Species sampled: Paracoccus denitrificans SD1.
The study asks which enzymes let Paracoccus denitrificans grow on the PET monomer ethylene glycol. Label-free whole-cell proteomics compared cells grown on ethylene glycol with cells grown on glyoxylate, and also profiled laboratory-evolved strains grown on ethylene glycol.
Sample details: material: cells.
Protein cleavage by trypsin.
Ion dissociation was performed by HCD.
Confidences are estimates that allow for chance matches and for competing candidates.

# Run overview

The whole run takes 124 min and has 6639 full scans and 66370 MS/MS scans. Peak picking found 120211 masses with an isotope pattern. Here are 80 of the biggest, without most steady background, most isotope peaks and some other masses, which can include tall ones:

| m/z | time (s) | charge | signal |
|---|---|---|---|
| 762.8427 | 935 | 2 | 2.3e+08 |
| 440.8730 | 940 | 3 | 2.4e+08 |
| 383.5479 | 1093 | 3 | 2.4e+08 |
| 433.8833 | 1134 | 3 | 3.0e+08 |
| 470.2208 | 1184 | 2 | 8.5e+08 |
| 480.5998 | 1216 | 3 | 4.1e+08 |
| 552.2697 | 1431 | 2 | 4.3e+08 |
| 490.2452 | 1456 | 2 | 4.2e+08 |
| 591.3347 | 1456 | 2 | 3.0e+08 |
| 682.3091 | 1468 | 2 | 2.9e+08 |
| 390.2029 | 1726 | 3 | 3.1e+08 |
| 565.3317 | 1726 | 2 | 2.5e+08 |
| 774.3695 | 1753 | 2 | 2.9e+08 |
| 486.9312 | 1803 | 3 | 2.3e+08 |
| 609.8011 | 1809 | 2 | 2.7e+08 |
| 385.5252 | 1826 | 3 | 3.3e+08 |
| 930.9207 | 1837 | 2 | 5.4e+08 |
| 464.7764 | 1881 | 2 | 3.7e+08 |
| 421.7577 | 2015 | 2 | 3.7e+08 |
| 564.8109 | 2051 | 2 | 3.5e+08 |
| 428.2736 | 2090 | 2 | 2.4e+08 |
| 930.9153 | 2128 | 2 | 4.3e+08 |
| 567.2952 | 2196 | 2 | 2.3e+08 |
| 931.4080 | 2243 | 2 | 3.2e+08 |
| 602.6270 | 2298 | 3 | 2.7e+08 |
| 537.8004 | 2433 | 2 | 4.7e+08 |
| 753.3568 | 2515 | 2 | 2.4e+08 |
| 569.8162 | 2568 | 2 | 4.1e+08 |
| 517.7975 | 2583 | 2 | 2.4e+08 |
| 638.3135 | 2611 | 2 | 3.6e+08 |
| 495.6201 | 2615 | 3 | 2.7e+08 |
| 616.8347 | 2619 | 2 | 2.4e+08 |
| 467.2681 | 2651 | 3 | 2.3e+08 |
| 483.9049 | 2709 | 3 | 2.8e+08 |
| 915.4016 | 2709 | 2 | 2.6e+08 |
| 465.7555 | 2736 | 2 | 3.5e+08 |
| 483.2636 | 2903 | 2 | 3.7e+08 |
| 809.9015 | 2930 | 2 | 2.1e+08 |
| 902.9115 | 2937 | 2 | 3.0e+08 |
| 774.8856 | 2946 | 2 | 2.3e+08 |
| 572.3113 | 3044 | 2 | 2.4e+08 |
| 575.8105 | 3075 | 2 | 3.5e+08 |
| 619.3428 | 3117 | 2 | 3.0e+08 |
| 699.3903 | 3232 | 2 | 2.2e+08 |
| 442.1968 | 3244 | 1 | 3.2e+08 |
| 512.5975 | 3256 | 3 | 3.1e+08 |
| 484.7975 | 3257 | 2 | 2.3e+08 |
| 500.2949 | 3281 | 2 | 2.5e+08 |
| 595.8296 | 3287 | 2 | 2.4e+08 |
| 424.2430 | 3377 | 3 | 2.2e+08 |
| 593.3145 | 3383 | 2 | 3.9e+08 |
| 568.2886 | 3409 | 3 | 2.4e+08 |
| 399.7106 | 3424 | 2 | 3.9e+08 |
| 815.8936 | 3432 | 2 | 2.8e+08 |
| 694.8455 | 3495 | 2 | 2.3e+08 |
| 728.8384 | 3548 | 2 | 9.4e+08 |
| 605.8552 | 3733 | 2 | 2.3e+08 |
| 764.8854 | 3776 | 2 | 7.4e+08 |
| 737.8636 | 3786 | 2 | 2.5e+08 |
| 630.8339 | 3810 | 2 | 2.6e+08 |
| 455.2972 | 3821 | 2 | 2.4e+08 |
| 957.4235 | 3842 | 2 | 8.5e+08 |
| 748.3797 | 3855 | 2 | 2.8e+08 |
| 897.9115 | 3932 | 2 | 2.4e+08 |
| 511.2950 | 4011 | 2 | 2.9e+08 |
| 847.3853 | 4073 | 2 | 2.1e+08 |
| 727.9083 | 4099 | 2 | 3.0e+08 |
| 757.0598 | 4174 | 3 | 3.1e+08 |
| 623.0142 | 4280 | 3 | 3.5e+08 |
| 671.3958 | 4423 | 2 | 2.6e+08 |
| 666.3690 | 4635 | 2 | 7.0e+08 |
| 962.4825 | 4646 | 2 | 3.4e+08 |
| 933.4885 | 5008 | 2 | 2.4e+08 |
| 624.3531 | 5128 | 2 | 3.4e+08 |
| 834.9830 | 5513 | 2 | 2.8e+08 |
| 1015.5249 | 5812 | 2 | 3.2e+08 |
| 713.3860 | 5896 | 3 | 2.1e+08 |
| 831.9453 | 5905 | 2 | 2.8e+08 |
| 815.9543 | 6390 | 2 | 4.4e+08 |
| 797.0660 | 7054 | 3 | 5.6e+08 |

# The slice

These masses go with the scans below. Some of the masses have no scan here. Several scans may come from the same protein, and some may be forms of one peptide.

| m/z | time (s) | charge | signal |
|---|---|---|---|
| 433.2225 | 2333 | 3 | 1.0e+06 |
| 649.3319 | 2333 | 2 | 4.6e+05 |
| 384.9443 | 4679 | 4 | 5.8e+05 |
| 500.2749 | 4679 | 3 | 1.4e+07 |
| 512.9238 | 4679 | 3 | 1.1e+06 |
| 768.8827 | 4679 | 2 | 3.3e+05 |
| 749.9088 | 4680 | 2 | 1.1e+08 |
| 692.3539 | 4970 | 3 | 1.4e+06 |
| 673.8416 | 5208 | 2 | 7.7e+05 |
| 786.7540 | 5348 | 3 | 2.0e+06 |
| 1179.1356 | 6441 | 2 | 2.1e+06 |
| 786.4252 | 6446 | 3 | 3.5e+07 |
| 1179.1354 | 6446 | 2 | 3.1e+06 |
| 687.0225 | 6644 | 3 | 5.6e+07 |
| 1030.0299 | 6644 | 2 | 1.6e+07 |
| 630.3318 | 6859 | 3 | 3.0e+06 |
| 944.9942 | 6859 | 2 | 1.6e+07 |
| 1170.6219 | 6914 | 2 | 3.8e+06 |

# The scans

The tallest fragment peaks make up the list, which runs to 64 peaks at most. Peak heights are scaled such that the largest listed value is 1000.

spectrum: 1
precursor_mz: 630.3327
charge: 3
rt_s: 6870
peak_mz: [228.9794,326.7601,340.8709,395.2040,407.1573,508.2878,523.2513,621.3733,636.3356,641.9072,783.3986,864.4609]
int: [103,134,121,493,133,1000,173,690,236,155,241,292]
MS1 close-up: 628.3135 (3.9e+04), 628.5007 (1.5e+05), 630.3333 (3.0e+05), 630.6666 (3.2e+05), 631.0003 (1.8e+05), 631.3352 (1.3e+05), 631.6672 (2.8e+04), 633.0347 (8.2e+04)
Rank 1: DPNPVIFLENEILYGR
Chance of being right: 90%
Peak labels:
ion	m/z
y(4)	508.2878
y(5)	621.3733
y(3)	395.2040
y(7)	864.4609
b(7)	783.3986
b(6)	636.3356
b(5)	523.2513
b(4)-17	407.1573

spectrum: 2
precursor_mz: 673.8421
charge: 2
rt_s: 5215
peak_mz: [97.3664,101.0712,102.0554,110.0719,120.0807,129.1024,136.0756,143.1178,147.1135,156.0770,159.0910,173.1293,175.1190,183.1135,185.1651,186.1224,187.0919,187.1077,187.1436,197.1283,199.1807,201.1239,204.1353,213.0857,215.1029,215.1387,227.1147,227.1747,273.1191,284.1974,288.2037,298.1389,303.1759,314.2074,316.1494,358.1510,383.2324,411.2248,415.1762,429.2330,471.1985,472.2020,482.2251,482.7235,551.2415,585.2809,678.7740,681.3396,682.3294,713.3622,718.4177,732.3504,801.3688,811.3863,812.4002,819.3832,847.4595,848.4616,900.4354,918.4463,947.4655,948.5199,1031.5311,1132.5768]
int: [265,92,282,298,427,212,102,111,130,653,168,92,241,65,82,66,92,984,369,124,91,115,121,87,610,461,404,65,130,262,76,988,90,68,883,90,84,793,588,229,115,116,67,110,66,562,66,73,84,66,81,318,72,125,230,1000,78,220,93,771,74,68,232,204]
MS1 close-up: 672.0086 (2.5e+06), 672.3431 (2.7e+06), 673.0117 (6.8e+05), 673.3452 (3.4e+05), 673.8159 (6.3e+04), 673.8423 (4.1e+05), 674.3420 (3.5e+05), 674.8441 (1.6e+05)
Rank 1: DVTLVSFGIGMAH
Chance of being right: 99%
Peak labels:
ion	m/z
y(8)	819.3832
b(3)-18	298.1389
a(2)	187.1077
b(3)	316.1494
b(4)-18	411.2248
y(9)	918.4463
y(1)	156.0770
b(2)	215.1029
y(4)	415.1762
y(6)	585.2809
int TL	215.1387
imm F	120.0807
y(2)	227.1147
int TL-28	187.1436
y(7)	732.3504
imm H	110.0719
y(10)	1031.5311
b(4)	429.2330
y(11)	1132.5768
int TL-18	197.1283
int VT	201.1239
y(9)-18	900.4354
int VT-28	173.1293
y(3)	358.1510
y(8)-18	801.3688
int VTL	314.2074
int VT-18	183.1135

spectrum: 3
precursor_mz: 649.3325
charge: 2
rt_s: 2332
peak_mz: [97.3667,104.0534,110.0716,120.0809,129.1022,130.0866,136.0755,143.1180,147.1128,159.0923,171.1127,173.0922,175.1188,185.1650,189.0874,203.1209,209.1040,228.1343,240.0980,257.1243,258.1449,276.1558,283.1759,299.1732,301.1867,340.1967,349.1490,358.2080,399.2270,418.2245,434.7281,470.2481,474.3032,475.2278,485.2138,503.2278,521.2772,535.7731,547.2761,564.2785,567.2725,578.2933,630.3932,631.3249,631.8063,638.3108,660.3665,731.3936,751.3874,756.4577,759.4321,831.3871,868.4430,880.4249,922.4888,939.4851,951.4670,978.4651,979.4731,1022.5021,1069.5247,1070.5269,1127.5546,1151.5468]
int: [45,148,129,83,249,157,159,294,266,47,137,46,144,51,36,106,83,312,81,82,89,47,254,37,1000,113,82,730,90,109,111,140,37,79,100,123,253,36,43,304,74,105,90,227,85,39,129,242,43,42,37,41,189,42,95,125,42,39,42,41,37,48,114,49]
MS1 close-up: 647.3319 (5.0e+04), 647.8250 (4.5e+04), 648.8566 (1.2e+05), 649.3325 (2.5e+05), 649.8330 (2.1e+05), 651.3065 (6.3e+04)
Rank 1: GIGMAHALEAAEK
Chance of being right: 99%
Peak labels:
ion	m/z
b(3)	228.1343
y(11)^2+	564.2785
a(2)	143.1180
y(1)	147.1128
y(1)-18	129.1022
y(7)	731.3936
y(8)	868.4430
y(1)-17	130.0866
imm M	104.0534
y(9)^2+	470.2481
b(2)	171.1127
imm H	110.0716
y(6)	660.3665
y(9)	939.4851
y(11)	1127.5546
y(8)^2+	434.7281
y(4)	418.2245
y(2)-18	258.1449
int AH	209.1040
b(6)	567.2725
b(12)	1151.5468
y(10)	1070.5269
y(2)	276.1558
b(8)	751.3874
y(5)	547.2761
b(9)	880.4249
b(10)	951.4670
b(11)	1022.5021
b(7)	638.3108
y(10)^2+	535.7731

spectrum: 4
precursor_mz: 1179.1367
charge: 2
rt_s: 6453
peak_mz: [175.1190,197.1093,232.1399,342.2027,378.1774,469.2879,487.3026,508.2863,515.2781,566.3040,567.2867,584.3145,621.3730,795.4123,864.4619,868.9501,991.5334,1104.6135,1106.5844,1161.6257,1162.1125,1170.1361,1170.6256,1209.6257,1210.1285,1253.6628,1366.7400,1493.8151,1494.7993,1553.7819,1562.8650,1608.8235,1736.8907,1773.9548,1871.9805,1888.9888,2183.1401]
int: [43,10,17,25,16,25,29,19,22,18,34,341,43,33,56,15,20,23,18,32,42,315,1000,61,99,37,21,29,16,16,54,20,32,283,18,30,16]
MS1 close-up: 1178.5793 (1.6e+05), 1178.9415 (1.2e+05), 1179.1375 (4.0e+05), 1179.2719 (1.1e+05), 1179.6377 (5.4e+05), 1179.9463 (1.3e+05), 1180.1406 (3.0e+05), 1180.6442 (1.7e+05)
Against scan 1, this peptide measures about 468.28 Da heavier. The peaks in common include that scan's y(4), y(5) and y(7). Shifted by that mass: that scan's b(5) to 991.5334 (b(9) here), b(6) to 1104.6135 (b(10) here).
Rank 1: QAIRDPNPVIFLENEILYGR
Chance of being right: 99%
Peak labels:
ion	m/z
precursor-17^2+	1170.6256
b(5)	584.3145
precursor-18^2+	1170.1361
y(15)	1773.9548
y(7)	864.4619
y(13)	1562.8650
y(5)	621.3730
y(1)	175.1190
y(10)	1253.6628
b(5)-17	567.2867
b(7)	795.4123
b(15)	1736.8907
y(16)	1888.9888
b(13)	1493.8151
b(4)	469.2879
b(10)	1104.6135
y(11)	1366.7400
b(9)	991.5334
y(4)	508.2863
y(16)-17	1871.9805
y(9)	1106.5844
b(5)-18	566.3040
y(2)	232.1399
y(3)-17	378.1774
b(19)	2183.1401
b(15)^2+	868.9501

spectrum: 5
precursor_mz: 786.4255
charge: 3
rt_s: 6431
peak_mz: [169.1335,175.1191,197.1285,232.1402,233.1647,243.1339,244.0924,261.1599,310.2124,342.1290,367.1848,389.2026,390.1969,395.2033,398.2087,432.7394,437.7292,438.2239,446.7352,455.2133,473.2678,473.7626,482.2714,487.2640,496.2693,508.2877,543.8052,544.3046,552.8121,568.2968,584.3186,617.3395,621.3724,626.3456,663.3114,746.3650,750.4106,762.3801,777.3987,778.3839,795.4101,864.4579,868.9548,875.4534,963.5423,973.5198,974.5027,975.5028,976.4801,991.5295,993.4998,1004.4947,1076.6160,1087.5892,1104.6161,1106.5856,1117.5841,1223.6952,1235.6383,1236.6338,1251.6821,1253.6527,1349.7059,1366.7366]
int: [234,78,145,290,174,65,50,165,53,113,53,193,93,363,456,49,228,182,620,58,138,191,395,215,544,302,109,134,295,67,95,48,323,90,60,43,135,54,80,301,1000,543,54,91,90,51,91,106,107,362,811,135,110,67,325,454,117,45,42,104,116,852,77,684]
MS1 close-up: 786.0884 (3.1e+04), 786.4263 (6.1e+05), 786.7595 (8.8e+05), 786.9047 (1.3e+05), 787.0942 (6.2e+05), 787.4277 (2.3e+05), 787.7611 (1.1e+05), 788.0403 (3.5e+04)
The same neutral mass as scan 4, in a different charge state and at about the same time. Shared peaks include scan 4's y(1), y(2), y(4), y(5), y(7), y(9), y(10) and y(11).
Rank 1: QAIRDPNPVIFLENEILYGR
Chance of being right: 99%
Peak labels:
ion	m/z
b(7)	795.4101
y(10)	1253.6527
y(8)	993.4998
y(11)	1366.7366
b(8)^2+	446.7352
b(9)^2+	496.2693
y(7)	864.4579
b(7)^2+	398.2087
y(9)	1106.5856
int IRDP	482.2714
y(3)	395.2033
b(9)	991.5295
b(10)	1104.6161
y(5)	621.3724
y(4)	508.2877
b(7)-17	778.3839
b(10)^2+	552.8121
y(2)	232.1402
int PV-28	169.1335
b(8)-18^2+	437.7292
b(9)-18^2+	487.2640
b(7)-18^2+	389.2026
b(8)-17^2+	438.2239
int IF-28	233.1647
int IF	261.1599
int PV	197.1285
y(6)	750.4106
b(10)-18^2+ M+1	544.3046
b(11)	1251.6821
a(10)	1076.6160
b(10)-18^2+	543.8052
y(8)-17	976.4801
b(9)-17 M+1	975.5028
y(10)-17	1236.6338
b(5)	584.3186
b(9)-17	974.5027
b(11)^2+	626.3456
a(9)	963.5423
b(7)-18	777.3987
y(1)	175.1191
y(11)-17	1349.7059
b(10)-17	1087.5892
int LE	243.1339
b(15)^2+	868.9548
int PVI	310.2124
b(9)-18	973.5198
int EN	244.0924
b(11)-18^2+	617.3395
a(11)	1223.6952
y(10)-18	1235.6383

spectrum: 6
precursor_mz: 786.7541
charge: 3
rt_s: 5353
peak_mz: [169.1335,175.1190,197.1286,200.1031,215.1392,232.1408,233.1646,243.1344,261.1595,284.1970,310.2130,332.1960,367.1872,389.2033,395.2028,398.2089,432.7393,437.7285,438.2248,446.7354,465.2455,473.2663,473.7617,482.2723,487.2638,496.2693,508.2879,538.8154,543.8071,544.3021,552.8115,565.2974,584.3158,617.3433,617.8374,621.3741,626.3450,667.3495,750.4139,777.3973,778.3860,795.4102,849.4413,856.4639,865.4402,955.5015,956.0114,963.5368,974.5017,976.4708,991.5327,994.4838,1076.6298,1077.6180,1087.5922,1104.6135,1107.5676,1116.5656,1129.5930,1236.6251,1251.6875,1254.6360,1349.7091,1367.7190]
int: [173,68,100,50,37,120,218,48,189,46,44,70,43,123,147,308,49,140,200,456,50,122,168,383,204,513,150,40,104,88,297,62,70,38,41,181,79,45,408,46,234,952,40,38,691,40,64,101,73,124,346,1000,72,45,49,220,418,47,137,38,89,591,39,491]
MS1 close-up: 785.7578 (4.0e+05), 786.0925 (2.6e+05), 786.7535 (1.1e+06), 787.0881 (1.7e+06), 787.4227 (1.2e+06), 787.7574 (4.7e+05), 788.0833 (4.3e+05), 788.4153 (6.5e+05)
Compared with scan 4, this peptide measures about 0.98 Da heavier. Recurring here: that scan's b(5), b(7), b(9), b(10), y(1), y(2), y(4) and y(5). Shifted by that mass: that scan's y(7) to 865.4402, y(9) to 1107.5676, y(10) to 1254.6360, y(11) to 1367.7190.
Rank 1: QAIRDPNPVIFLEN(+0.98)EILYGR
Chance of being right: 99%
Peak labels:
ion	m/z
y(8)	994.4838
b(7)	795.4102
y(7)	865.4402
y(10)	1254.6360
b(9)^2+	496.2693
y(11)	1367.7190
b(8)^2+	446.7354
y(9)	1107.5676
y(6)	750.4139
int IRDP	482.2723
b(9)	991.5327
b(7)^2+	398.2089
b(10)^2+	552.8115
b(7)-17	778.3860
b(10)	1104.6135
int IF-28	233.1646
b(9)-18^2+	487.2638
b(8)-17^2+	438.2248
int IF	261.1595
y(5)	621.3741
int PV-28	169.1335
y(4)	508.2879
y(3)	395.2028
b(8)-18^2+	437.7285
y(8)-18	976.4708
b(7)-18^2+	389.2033
y(2)	232.1408
b(10)-18^2+	543.8071
a(9)	963.5368
int PV	197.1286
b(11)	1251.6875
b(10)-17^2+	544.3021
b(11)^2+	626.3450
b(9)-17	974.5017
b(5)	584.3158
y(1)	175.1190
b(2)	200.1031
b(10)-17	1087.5922
int LE	243.1344
b(7)-18	777.3973
int PVI	310.2130
b(11)-17^2+	617.8374
y(11)-18	1349.7091
b(11)-18^2+	617.3433
y(10)-18	1236.6251
int LE-28	215.1392

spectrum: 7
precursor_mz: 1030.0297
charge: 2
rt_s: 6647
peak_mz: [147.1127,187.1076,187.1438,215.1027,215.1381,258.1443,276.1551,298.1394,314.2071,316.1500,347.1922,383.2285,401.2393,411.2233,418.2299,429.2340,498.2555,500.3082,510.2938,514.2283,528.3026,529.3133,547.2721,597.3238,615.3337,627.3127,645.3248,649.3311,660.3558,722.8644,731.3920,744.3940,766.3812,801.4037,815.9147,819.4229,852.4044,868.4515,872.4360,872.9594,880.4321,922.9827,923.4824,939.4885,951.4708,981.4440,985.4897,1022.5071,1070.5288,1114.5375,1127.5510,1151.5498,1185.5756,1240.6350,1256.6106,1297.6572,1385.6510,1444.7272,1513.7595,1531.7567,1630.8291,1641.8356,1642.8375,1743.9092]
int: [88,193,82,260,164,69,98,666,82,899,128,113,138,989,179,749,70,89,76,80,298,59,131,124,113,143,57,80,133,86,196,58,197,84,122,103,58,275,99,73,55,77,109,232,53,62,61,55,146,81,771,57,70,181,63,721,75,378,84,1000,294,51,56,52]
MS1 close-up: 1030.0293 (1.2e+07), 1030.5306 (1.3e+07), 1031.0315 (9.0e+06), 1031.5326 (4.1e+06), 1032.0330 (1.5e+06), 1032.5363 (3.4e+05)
Against scan 2, this peptide measures about 712.38 Da heavier. Shared peaks include scan 2's b(2), b(3) and b(4). Shifted by that mass: scan 2's y(1) to 868.4515 (y(8) here), y(2) to 939.4885 (y(9) here), y(3) to 1070.5288 (y(10) here), y(4) to 1127.5510 (y(11) here), y(6) to 1297.6572 (y(13) here).
Rank 1: DVTLVSFGIGMAHALEAAEK
Chance of being right: 99%
Peak labels:
ion	m/z
y(15)	1531.7567
b(4)-18	411.2233
b(3)	316.1500
y(11)	1127.5510
b(4)	429.2340
y(13)	1297.6572
b(3)-18	298.1394
y(14)	1444.7272
b(5)	528.3026
y(16)	1630.8291
y(8)	868.4515
b(2)	215.1027
y(9)	939.4885
y(15)^2+	766.3812
y(7)	731.3920
a(2)	187.1076
y(12)	1240.6350
y(4)	418.2299
int TL	215.1381
y(10)	1070.5288
a(4)	401.2393
y(6)	660.3558
y(5)	547.2721
y(3)	347.1922
b(6)-18	597.3238
y(16)^2+	815.9147
b(6)	615.3337
y(18)^2+ M+1	923.4824
b(8)	819.4229
y(2)	276.1551
a(5)	500.3082
y(1)	147.1127
y(14)^2+	722.8644
int VTL	314.2071
int TL-28	187.1438
y(13)^2+	649.3311
y(18)^2+	922.9827
b(5)-18	510.2938
y(2)-18	258.1443
b(7)-18	744.3940
b(16) M+1	1642.8375
y(17)	1743.9092
b(16)	1641.8356

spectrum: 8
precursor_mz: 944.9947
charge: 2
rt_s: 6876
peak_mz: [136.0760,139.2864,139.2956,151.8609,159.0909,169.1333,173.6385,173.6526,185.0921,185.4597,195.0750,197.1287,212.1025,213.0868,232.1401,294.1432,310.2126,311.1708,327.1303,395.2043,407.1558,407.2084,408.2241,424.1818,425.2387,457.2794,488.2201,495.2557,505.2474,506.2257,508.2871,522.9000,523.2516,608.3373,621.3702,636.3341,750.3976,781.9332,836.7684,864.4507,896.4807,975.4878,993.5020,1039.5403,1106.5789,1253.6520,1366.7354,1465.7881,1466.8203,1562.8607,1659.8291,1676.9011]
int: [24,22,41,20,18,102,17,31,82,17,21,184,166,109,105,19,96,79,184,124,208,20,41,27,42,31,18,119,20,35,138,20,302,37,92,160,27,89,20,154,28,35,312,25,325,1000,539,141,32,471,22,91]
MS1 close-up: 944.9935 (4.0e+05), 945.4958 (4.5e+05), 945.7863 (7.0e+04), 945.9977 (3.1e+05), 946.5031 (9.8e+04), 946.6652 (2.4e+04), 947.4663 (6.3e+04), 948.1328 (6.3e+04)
The same neutral mass as scan 1, at another charge and at about the same time. Recurring here: that scan's b(5), b(6), y(3), y(4), y(5) and y(7).
Rank 1: DPNPVIFLENEILYGR
Chance of being right: 99%
Peak labels:
ion	m/z
y(10)	1253.6520
y(11)	1366.7354
y(13)	1562.8607
y(9)	1106.5789
y(8)	993.5020
b(5)	523.2516
b(4)-17	407.1558
int PV	197.1287
b(3)	327.1303
int PN	212.1025
b(6)	636.3341
y(7)	864.4507
y(12)	1465.7881
y(4)	508.2871
y(3)	395.2043
a(5)	495.2557
b(2)	213.0868
y(2)	232.1401
int PV-28	169.1333
int PVI	310.2126
y(5)	621.3702
y(14)	1676.9011
y(13)^2+	781.9332
a(2)	185.0921
int NPV	311.1708
int PNPV	408.2241
a(6)	608.3373
y(8)-18	975.4878
b(5)-17	506.2257
int PVIF	457.2794
b(8)	896.4807
b(4)	424.1818
imm Y	136.0760
b(2)-18	195.0750

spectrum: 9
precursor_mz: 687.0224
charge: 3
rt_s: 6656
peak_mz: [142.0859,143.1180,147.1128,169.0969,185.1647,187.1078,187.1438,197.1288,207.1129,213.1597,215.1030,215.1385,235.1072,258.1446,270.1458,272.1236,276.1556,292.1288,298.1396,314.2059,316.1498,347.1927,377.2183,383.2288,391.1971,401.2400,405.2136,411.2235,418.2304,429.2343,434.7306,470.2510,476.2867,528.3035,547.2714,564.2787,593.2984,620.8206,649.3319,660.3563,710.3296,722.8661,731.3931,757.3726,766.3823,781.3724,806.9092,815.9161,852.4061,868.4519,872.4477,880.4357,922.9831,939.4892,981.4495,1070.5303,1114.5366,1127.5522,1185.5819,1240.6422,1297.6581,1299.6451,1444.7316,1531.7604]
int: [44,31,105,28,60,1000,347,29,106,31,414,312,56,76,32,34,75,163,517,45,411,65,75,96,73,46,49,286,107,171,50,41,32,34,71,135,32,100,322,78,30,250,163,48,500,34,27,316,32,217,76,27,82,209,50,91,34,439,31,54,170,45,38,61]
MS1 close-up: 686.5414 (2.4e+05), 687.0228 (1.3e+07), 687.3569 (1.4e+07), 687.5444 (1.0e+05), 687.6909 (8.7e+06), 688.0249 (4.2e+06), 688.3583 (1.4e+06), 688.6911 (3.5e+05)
The same neutral mass as scan 7, at another charge and at about the same time. Shared peaks include that scan's y(13), y(13)^2+, y(14), y(14)^2+, y(15), y(15)^2+, y(16)^2+ and y(18)^2+.
Rank 1: DVTLVSFGIGMAHALEAAEK
Chance of being right: 99%
Peak labels:
ion	m/z
a(2)	187.1078
b(3)-18	298.1396
y(15)^2+	766.3823
y(11)	1127.5522
b(2)	215.1030
b(3)	316.1498
int TL-28	187.1438
y(13)^2+	649.3319
y(16)^2+	815.9161
int TL	215.1385
b(4)-18	411.2235
y(14)^2+	722.8661
y(8)	868.4519
y(9)	939.4892
b(4)	429.2343
y(13)	1297.6581
int SFG	292.1288
y(7)	731.3931
y(11)^2+	564.2787
y(4)	418.2304
int SF-28	207.1129
y(1)	147.1128
y(12)^2+	620.8206
y(10)	1070.5303
y(18)^2+	922.9831
y(6)	660.3563
y(2)-18	258.1446
y(2)	276.1556
int VSFG	391.1971
y(5)	547.2714
y(3)	347.1927
y(15)	1531.7604
int LV-28	185.1647
int SF	235.1072
y(12)	1240.6422
y(8)^2+	434.7306
int SFGI	405.2136
y(15)-18^2+	757.3726
a(4)	401.2400
int VTL	314.2059
y(9)^2+	470.2510
y(14)	1444.7316
b(5)	528.3035
int EAA	272.1236
int LV	213.1597
int TL-18	197.1288
y(16)-18^2+	806.9092

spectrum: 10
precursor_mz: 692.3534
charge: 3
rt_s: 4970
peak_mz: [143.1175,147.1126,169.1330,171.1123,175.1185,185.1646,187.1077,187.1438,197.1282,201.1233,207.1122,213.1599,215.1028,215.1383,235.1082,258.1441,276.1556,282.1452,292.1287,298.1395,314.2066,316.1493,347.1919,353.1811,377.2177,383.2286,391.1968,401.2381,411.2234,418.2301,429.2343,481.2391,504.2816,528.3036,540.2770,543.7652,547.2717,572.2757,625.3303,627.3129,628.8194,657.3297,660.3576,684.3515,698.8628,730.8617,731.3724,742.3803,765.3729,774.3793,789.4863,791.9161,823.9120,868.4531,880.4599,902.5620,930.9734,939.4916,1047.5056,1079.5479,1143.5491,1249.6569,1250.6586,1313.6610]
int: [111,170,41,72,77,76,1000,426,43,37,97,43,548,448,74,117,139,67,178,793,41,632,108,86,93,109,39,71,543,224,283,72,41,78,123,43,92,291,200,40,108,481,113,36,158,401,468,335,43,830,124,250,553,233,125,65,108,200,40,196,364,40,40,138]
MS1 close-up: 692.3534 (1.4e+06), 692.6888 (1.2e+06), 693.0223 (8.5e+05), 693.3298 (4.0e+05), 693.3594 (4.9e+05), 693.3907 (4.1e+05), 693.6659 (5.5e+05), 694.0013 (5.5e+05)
Compared with scan 9, the neutral mass is about 15.99 Da heavier. The peaks in common include that scan's y(1), y(2), y(3), y(4), y(5), y(6), y(8) and y(9). Shifted by that mass, divided by the ion's charge: scan 9's y(11) to 1143.5491, y(11)^2+ to 572.2757, y(12)^2+ to 628.8194, y(13) to 1313.6610, y(13)^2+ to 657.3297.
Rank 1: DVTLVSFGIGM(+15.99)AHALEAAEK
Chance of being right: 99%
Peak labels:
ion	m/z
a(2)	187.1077
y(15)^2+	774.3793
b(3)-18	298.1395
b(3)	316.1493
y(16)^2+	823.9120
b(2)	215.1028
b(4)-18	411.2234
y(13)^2+	657.3297
int TL	215.1383
int TL-28	187.1438
y(14)^2+	730.8617
y(11)	1143.5491
y(15)-64^2+	742.3803
y(11)^2+	572.2757
b(4)	429.2343
y(16)-64^2+	791.9161
y(8)	868.4531
y(4)	418.2301
y(9)	939.4916
y(13)-64^2+	625.3303
y(11)-64	1079.5479
int SFG	292.1287
y(1)	147.1126
y(14)-64^2+	698.8628
y(2)	276.1556
y(13)	1313.6610
y(17)^2+	880.4599
y(11)-64^2+	540.2770
y(2)-18	258.1441
y(6)	660.3576
int GI-28	143.1175
y(18)^2+	930.9734
y(3)	347.1919
y(12)^2+	628.8194
int SF-28	207.1122
y(5)	547.2717
b(5)	528.3036
int LV-28	185.1646
int SF	235.1082
int GI	171.1123
a(4)	401.2381
y(15)-18^2+	765.3729
int TL-18	197.1282
int LV	213.1599
y(10)^2+	543.7652
int VTL	314.2066
y(13)-64 M+1	1250.6586
y(13)-64	1249.6569
int VSFG	391.1968
int VT	201.1233

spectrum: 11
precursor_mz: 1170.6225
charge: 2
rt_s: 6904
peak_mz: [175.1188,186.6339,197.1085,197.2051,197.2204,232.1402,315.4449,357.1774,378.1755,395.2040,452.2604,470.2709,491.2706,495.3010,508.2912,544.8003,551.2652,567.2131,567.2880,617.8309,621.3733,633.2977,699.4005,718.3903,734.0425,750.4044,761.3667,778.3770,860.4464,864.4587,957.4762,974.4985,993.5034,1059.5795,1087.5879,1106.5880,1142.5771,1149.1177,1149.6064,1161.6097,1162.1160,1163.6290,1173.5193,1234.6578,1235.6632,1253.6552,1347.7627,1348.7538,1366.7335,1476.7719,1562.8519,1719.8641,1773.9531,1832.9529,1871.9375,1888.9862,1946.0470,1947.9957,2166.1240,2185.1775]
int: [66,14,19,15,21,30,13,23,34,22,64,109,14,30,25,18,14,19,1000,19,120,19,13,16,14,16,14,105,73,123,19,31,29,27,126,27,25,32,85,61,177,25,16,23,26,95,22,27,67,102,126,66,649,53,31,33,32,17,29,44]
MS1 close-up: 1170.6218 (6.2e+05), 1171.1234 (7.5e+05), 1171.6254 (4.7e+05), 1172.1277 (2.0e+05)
Compared with scan 5, this peptide measures about 17.02 Da lighter. The peaks in common include that scan's y(4), y(5), y(6), y(7), y(8), y(9), y(10) and y(11). Moved by the same mass: scan 5's b(5) to 567.2880, b(7) to 778.3770, b(9) to 974.4985, b(10) to 1087.5879, b(11) to 1234.6578.
Rank 1: (-17.03)-QAIRDPNPVIFLENEILYGR
Chance of being right: 99%
Peak labels:
ion	m/z
b(5)	567.2880
y(15)	1773.9531
precursor-17^2+	1162.1160
y(13)	1562.8519
b(10)	1087.5879
y(7)	864.4587
y(5)	621.3733
b(7)	778.3770
b(13)	1476.7719
y(10)	1253.6552
b(15)^2+	860.4464
y(11)	1366.7335
y(1)	175.1188
b(15)	1719.8641
b(4)	452.2604
precursor-18^2+	1161.6097
b(16)	1832.9529
y(3)-17	378.1755
y(16)	1888.9862
b(17)	1946.0470
y(16)-17	1871.9375
b(9)	974.4985
y(2)	232.1402
y(8)	993.5034
b(19)	2166.1240
y(9)	1106.5880
b(11) M+1	1235.6632
y(4)	508.2912
int LEN	357.1774
b(11)	1234.6578
y(3)	395.2040
b(12)	1347.7627
b(9)-17	957.4762
b(11)^2+	617.8309
y(6)	750.4044
b(7)-17	761.3667

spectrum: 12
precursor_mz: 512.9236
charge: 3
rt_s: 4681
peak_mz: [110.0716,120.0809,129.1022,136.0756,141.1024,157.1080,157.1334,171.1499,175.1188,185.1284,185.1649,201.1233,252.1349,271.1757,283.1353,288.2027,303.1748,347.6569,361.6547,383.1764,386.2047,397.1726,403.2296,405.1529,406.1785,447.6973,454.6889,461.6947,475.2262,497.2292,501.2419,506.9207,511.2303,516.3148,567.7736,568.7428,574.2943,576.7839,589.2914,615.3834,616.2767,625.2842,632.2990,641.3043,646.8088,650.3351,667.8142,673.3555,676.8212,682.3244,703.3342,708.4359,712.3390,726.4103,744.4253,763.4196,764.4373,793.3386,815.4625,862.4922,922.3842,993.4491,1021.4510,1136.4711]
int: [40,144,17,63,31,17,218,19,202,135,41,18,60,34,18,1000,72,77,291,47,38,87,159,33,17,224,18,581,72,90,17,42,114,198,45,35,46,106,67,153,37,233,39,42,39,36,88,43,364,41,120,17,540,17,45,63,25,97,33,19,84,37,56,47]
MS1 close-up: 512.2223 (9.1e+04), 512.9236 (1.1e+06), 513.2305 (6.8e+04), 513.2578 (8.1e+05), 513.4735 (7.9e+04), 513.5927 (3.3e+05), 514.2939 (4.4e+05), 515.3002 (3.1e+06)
Rank 1: LAAEGIEAEVIDLR, carrying a calcium ion in place of two protons (+37.947 Da) at an undetermined site
Chance of being right: 90%
Peak labels:
ion	m/z
y(2)	288.2027
y(13)^2+	712.3390
y(12)^2+	676.8212
a(2)	157.1334
y(1)	175.1188
y(4)	516.3148
y(3)	403.2296
y(5)	615.3834
b(2)	185.1284
y(13)-18^2+	703.3342
y(10)^2+	576.7839
b(8)	793.3386
y(12)-18^2+	667.8142
b(9)	922.3842
y(13)^3+	475.2262
b(10)	1021.4510
y(10)-18^2+	567.7736
y(6)	744.4253
precursor-18^3+	506.9207
y(11)^2+	641.3043
y(11)-18^2+	632.2990
y(3)-17	386.2047
y(2)-17	271.1757
y(7)	815.4625
y(6)-18	726.4103
y(1)-18	157.1080

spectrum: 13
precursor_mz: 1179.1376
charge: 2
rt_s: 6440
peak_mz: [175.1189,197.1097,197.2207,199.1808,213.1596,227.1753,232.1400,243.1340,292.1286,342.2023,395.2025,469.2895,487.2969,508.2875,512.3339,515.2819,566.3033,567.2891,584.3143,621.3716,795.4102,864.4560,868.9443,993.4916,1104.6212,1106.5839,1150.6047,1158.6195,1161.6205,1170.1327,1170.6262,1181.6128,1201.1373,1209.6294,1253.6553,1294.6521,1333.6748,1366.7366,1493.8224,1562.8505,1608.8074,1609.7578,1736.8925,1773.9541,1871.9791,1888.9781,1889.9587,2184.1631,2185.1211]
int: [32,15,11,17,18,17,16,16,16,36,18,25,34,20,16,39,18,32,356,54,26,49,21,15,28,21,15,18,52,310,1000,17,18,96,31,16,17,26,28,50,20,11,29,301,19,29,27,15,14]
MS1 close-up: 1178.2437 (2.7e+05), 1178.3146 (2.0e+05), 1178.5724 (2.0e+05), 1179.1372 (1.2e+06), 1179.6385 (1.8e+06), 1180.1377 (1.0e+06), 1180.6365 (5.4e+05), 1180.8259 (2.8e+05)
Same precursor as scan 4 and at about the same time. Shared peaks include that scan's y(5), y(7), y(9), y(10), y(11), y(13), y(15) and y(16).
Rank 1: QAIRDPNPVIFLENEILYGR
Chance of being right: 99%
Peak labels:
ion	m/z
precursor-17^2+	1170.6262
b(5)	584.3143
precursor-18^2+	1170.1327
y(15)	1773.9541
y(5)	621.3716
y(13)	1562.8505
y(7)	864.4560
y(1)	175.1189
b(5)-17	567.2891
y(10)	1253.6553
b(15)	1736.8925
y(16)	1888.9781
b(13)	1493.8224
b(10)	1104.6212
b(7)	795.4102
y(11)	1366.7366
b(4)	469.2895
b(15)^2+	868.9443
y(9)	1106.5839
y(4)	508.2875
b(5)-18	566.3033
y(3)	395.2025
int VI	213.1596
int IL-28	199.1808
int IL	227.1753
int LE	243.1340
y(2)	232.1400
y(8)	993.4916

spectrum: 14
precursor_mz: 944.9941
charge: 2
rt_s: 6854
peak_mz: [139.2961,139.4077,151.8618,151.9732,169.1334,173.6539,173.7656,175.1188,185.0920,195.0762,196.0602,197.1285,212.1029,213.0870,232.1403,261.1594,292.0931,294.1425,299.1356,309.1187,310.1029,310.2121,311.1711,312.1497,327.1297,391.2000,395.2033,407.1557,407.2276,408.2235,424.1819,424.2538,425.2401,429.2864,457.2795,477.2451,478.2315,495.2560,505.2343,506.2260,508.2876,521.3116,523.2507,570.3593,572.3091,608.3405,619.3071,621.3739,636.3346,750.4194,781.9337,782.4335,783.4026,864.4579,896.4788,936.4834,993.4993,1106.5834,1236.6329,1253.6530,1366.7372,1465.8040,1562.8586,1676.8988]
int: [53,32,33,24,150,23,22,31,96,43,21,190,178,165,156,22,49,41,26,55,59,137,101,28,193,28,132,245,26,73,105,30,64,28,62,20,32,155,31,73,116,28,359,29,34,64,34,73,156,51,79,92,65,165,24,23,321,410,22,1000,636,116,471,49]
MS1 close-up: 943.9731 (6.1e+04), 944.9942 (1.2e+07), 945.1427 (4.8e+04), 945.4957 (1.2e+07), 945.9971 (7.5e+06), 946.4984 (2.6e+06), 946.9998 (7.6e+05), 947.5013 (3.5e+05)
The same precursor as scan 8 and at about the same time. The peaks in common include scan 8's y(8), y(9), y(10), y(11), y(12), y(13), y(13)^2+ and y(14).
Rank 1: DPNPVIFLENEILYGR
Chance of being right: 99%
Peak labels:
ion	m/z
y(10)	1253.6530
y(11)	1366.7372
y(13)	1562.8586
y(9)	1106.5834
b(5)	523.2507
y(8)	993.4993
b(4)-17	407.1557
b(3)	327.1297
int PV	197.1285
int PN	212.1029
y(7)	864.4579
b(2)	213.0870
b(6)	636.3346
y(2)	232.1403
a(5)	495.2560
int PV-28	169.1334
int PVI	310.2121
y(3)	395.2033
y(12)	1465.8040
y(4)	508.2876
b(4)	424.1819
int NPV	311.1711
a(2)	185.0920
y(13)^2+ M+1	782.4335
y(13)^2+	781.9337
b(5)-17	506.2260
int PNPV	408.2235
y(5)	621.3739
b(7)	783.4026
a(6)	608.3405
int PVIF	457.2795
b(3)-17	310.1029
b(3)-18	309.1187
y(6)	750.4194
y(14)	1676.8988
b(2)-18	195.0762
b(6)-17	619.3071
y(1)	175.1188
int NPVI	424.2538
int PNPVI	521.3116
a(3)	299.1356
b(8)	896.4788
precursor-17^2+	936.4834
int IF	261.1594
y(10)-17	1236.6329

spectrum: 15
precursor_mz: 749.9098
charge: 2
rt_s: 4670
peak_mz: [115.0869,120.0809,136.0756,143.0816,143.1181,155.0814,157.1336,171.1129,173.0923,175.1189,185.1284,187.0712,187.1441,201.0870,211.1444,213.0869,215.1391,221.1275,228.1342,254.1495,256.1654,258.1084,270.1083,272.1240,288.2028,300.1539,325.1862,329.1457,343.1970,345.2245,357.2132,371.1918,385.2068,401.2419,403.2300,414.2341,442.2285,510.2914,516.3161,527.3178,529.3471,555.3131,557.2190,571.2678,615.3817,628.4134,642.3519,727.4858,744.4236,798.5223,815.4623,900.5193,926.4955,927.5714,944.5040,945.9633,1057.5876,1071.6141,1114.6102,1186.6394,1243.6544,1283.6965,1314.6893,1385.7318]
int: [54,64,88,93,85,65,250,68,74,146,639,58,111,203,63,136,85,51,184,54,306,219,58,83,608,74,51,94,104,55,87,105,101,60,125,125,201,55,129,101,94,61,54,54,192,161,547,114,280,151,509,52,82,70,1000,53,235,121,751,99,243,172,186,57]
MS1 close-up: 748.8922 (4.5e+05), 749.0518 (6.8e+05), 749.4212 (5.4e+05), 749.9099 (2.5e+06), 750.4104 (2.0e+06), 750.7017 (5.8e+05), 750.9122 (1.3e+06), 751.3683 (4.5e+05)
Against scan 12, the neutral mass is about 37.94 Da lighter. Recurring here: that scan's b(2), y(1), y(2), y(3), y(4), y(5), y(6) and y(7).
Rank 1: LAAEGIEAEVIDLR
Chance of being right: 99%
Peak labels:
ion	m/z
y(8)	944.5040
y(10)	1114.6102
b(2)	185.1284
y(2)	288.2028
y(7)	815.4623
b(3)	256.1654
y(6)	744.4236
a(2)	157.1336
y(11)	1243.6544
y(9)	1057.5876
int AEG	258.1084
int AE	201.0870
b(5)	442.2285
y(5)	615.3817
y(12)	1314.6893
y(1)	175.1189
y(4)	516.3161
y(3)	403.2300
a(5)	414.2341
int AEGI	371.1918
b(4)	385.2068
a(6)	527.3178
int AAEG	329.1457
int AA	143.0816
a(4)	357.2132
int GI-28	143.1181
int AAE	272.1240
y(8)-18	926.4955
int AE-28	173.0923
int EGI	300.1539
int GI	171.1129
b(6)	555.3131
int EG	187.0712
y(13)	1385.7318
int AA-28	115.0869

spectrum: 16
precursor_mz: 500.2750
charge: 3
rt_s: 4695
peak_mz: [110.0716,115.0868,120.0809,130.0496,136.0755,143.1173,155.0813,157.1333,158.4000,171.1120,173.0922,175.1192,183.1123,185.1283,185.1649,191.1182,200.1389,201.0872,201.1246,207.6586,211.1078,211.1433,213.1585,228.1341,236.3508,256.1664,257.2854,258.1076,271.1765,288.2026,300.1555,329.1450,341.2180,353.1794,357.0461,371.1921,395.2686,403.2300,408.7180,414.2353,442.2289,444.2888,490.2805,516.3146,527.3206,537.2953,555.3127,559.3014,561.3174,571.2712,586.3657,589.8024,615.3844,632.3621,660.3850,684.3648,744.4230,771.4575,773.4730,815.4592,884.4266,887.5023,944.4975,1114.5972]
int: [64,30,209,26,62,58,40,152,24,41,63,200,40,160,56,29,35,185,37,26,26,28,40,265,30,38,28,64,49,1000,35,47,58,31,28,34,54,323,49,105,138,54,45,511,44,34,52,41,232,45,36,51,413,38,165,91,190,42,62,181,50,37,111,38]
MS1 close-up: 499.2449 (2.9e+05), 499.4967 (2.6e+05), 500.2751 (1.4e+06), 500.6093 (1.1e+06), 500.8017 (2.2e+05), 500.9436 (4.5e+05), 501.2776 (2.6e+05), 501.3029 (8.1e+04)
The same neutral mass as scan 15, in a different charge state and at about the same time. The peaks in common include scan 15's y(2), y(3), y(4), y(5), y(6), y(7), y(8) and y(10).
Rank 1: LAAEGIEAEVIDLR
Chance of being right: 99%
Peak labels:
ion	m/z
y(2)	288.2026
y(4)	516.3146
y(5)	615.3844
y(3)	403.2300
y(1)	175.1192
y(6)	744.4230
int AE	201.0872
y(7)	815.4592
b(2)	185.1283
a(2)	157.1333
b(5)	442.2289
y(8)	944.4975
a(5)	414.2353
b(7)	684.3648
int AEG	258.1076
int AE-28	173.0922
int GI-28	143.1173
int VI-28	185.1649
b(6)	555.3127
b(9)	884.4266
y(2)-17	271.1765
int AAEG	329.1450
a(6)	527.3206
int GI	171.1120
int VI	213.1585
y(10)	1114.5972
b(3)	256.1664
int EGI	300.1555
int AEGI	371.1921
b(6)-18	537.2953

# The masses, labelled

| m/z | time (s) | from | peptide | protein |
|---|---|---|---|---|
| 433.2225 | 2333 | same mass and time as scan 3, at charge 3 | GIGMAHALEAAEK | Pyruvate dehydrogenase E1 component subunit beta (A1B8W3) |
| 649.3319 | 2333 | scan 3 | GIGMAHALEAAEK | Pyruvate dehydrogenase E1 component subunit beta (A1B8W3) |
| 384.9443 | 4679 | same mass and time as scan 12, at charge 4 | LAAEGIEAEVIDLR with a calcium ion in place of two protons (+37.947 Da) (unlocalised) | Pyruvate dehydrogenase E1 component subunit beta (A1B8W3) |
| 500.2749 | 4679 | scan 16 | LAAEGIEAEVIDLR | Pyruvate dehydrogenase E1 component subunit beta (A1B8W3) |
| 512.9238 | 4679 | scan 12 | LAAEGIEAEVIDLR with a calcium ion in place of two protons (+37.947 Da); the site is not settled | Pyruvate dehydrogenase E1 component subunit beta (A1B8W3) |
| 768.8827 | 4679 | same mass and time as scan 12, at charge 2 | LAAEGIEAEVIDLR with a calcium ion in place of two protons (+37.947 Da); the site is not settled | Pyruvate dehydrogenase E1 component subunit beta (A1B8W3) |
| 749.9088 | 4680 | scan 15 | LAAEGIEAEVIDLR | Pyruvate dehydrogenase E1 component subunit beta (A1B8W3) |
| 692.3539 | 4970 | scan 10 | DVTLVSFGIGM(+15.99)AHALEAAEK | Pyruvate dehydrogenase E1 component subunit beta (A1B8W3) |
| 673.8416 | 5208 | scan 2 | DVTLVSFGIGMAH | Pyruvate dehydrogenase E1 component subunit beta (A1B8W3) |
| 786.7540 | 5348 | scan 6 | QAIRDPNPVIFLEN(+0.98)EILYGR | Pyruvate dehydrogenase E1 component subunit beta (A1B8W3) |
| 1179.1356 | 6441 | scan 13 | QAIRDPNPVIFLENEILYGR | Pyruvate dehydrogenase E1 component subunit beta (A1B8W3) |
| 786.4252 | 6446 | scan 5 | QAIRDPNPVIFLENEILYGR | Pyruvate dehydrogenase E1 component subunit beta (A1B8W3) |
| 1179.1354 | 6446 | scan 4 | QAIRDPNPVIFLENEILYGR | Pyruvate dehydrogenase E1 component subunit beta (A1B8W3) |
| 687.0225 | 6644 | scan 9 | DVTLVSFGIGMAHALEAAEK | Pyruvate dehydrogenase E1 component subunit beta (A1B8W3) |
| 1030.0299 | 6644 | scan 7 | DVTLVSFGIGMAHALEAAEK | Pyruvate dehydrogenase E1 component subunit beta (A1B8W3) |
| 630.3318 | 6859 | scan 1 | DPNPVIFLENEILYGR | Pyruvate dehydrogenase E1 component subunit beta (A1B8W3) |
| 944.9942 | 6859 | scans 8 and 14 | DPNPVIFLENEILYGR | Pyruvate dehydrogenase E1 component subunit beta (A1B8W3) |
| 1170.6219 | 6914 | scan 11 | (-17.03)-QAIRDPNPVIFLENEILYGR | Pyruvate dehydrogenase E1 component subunit beta (A1B8W3) |

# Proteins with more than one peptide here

- Scans 1, 2, 3, 4, 5, 6, 7, 8, 9, 10, 11, 12, 13, 14, 15 and 16: 6 peptides of Pyruvate dehydrogenase E1 component subunit beta (Pden_3891, A1B8W3). These scans cover residues 290-309 and 334-367 of its 456 residues.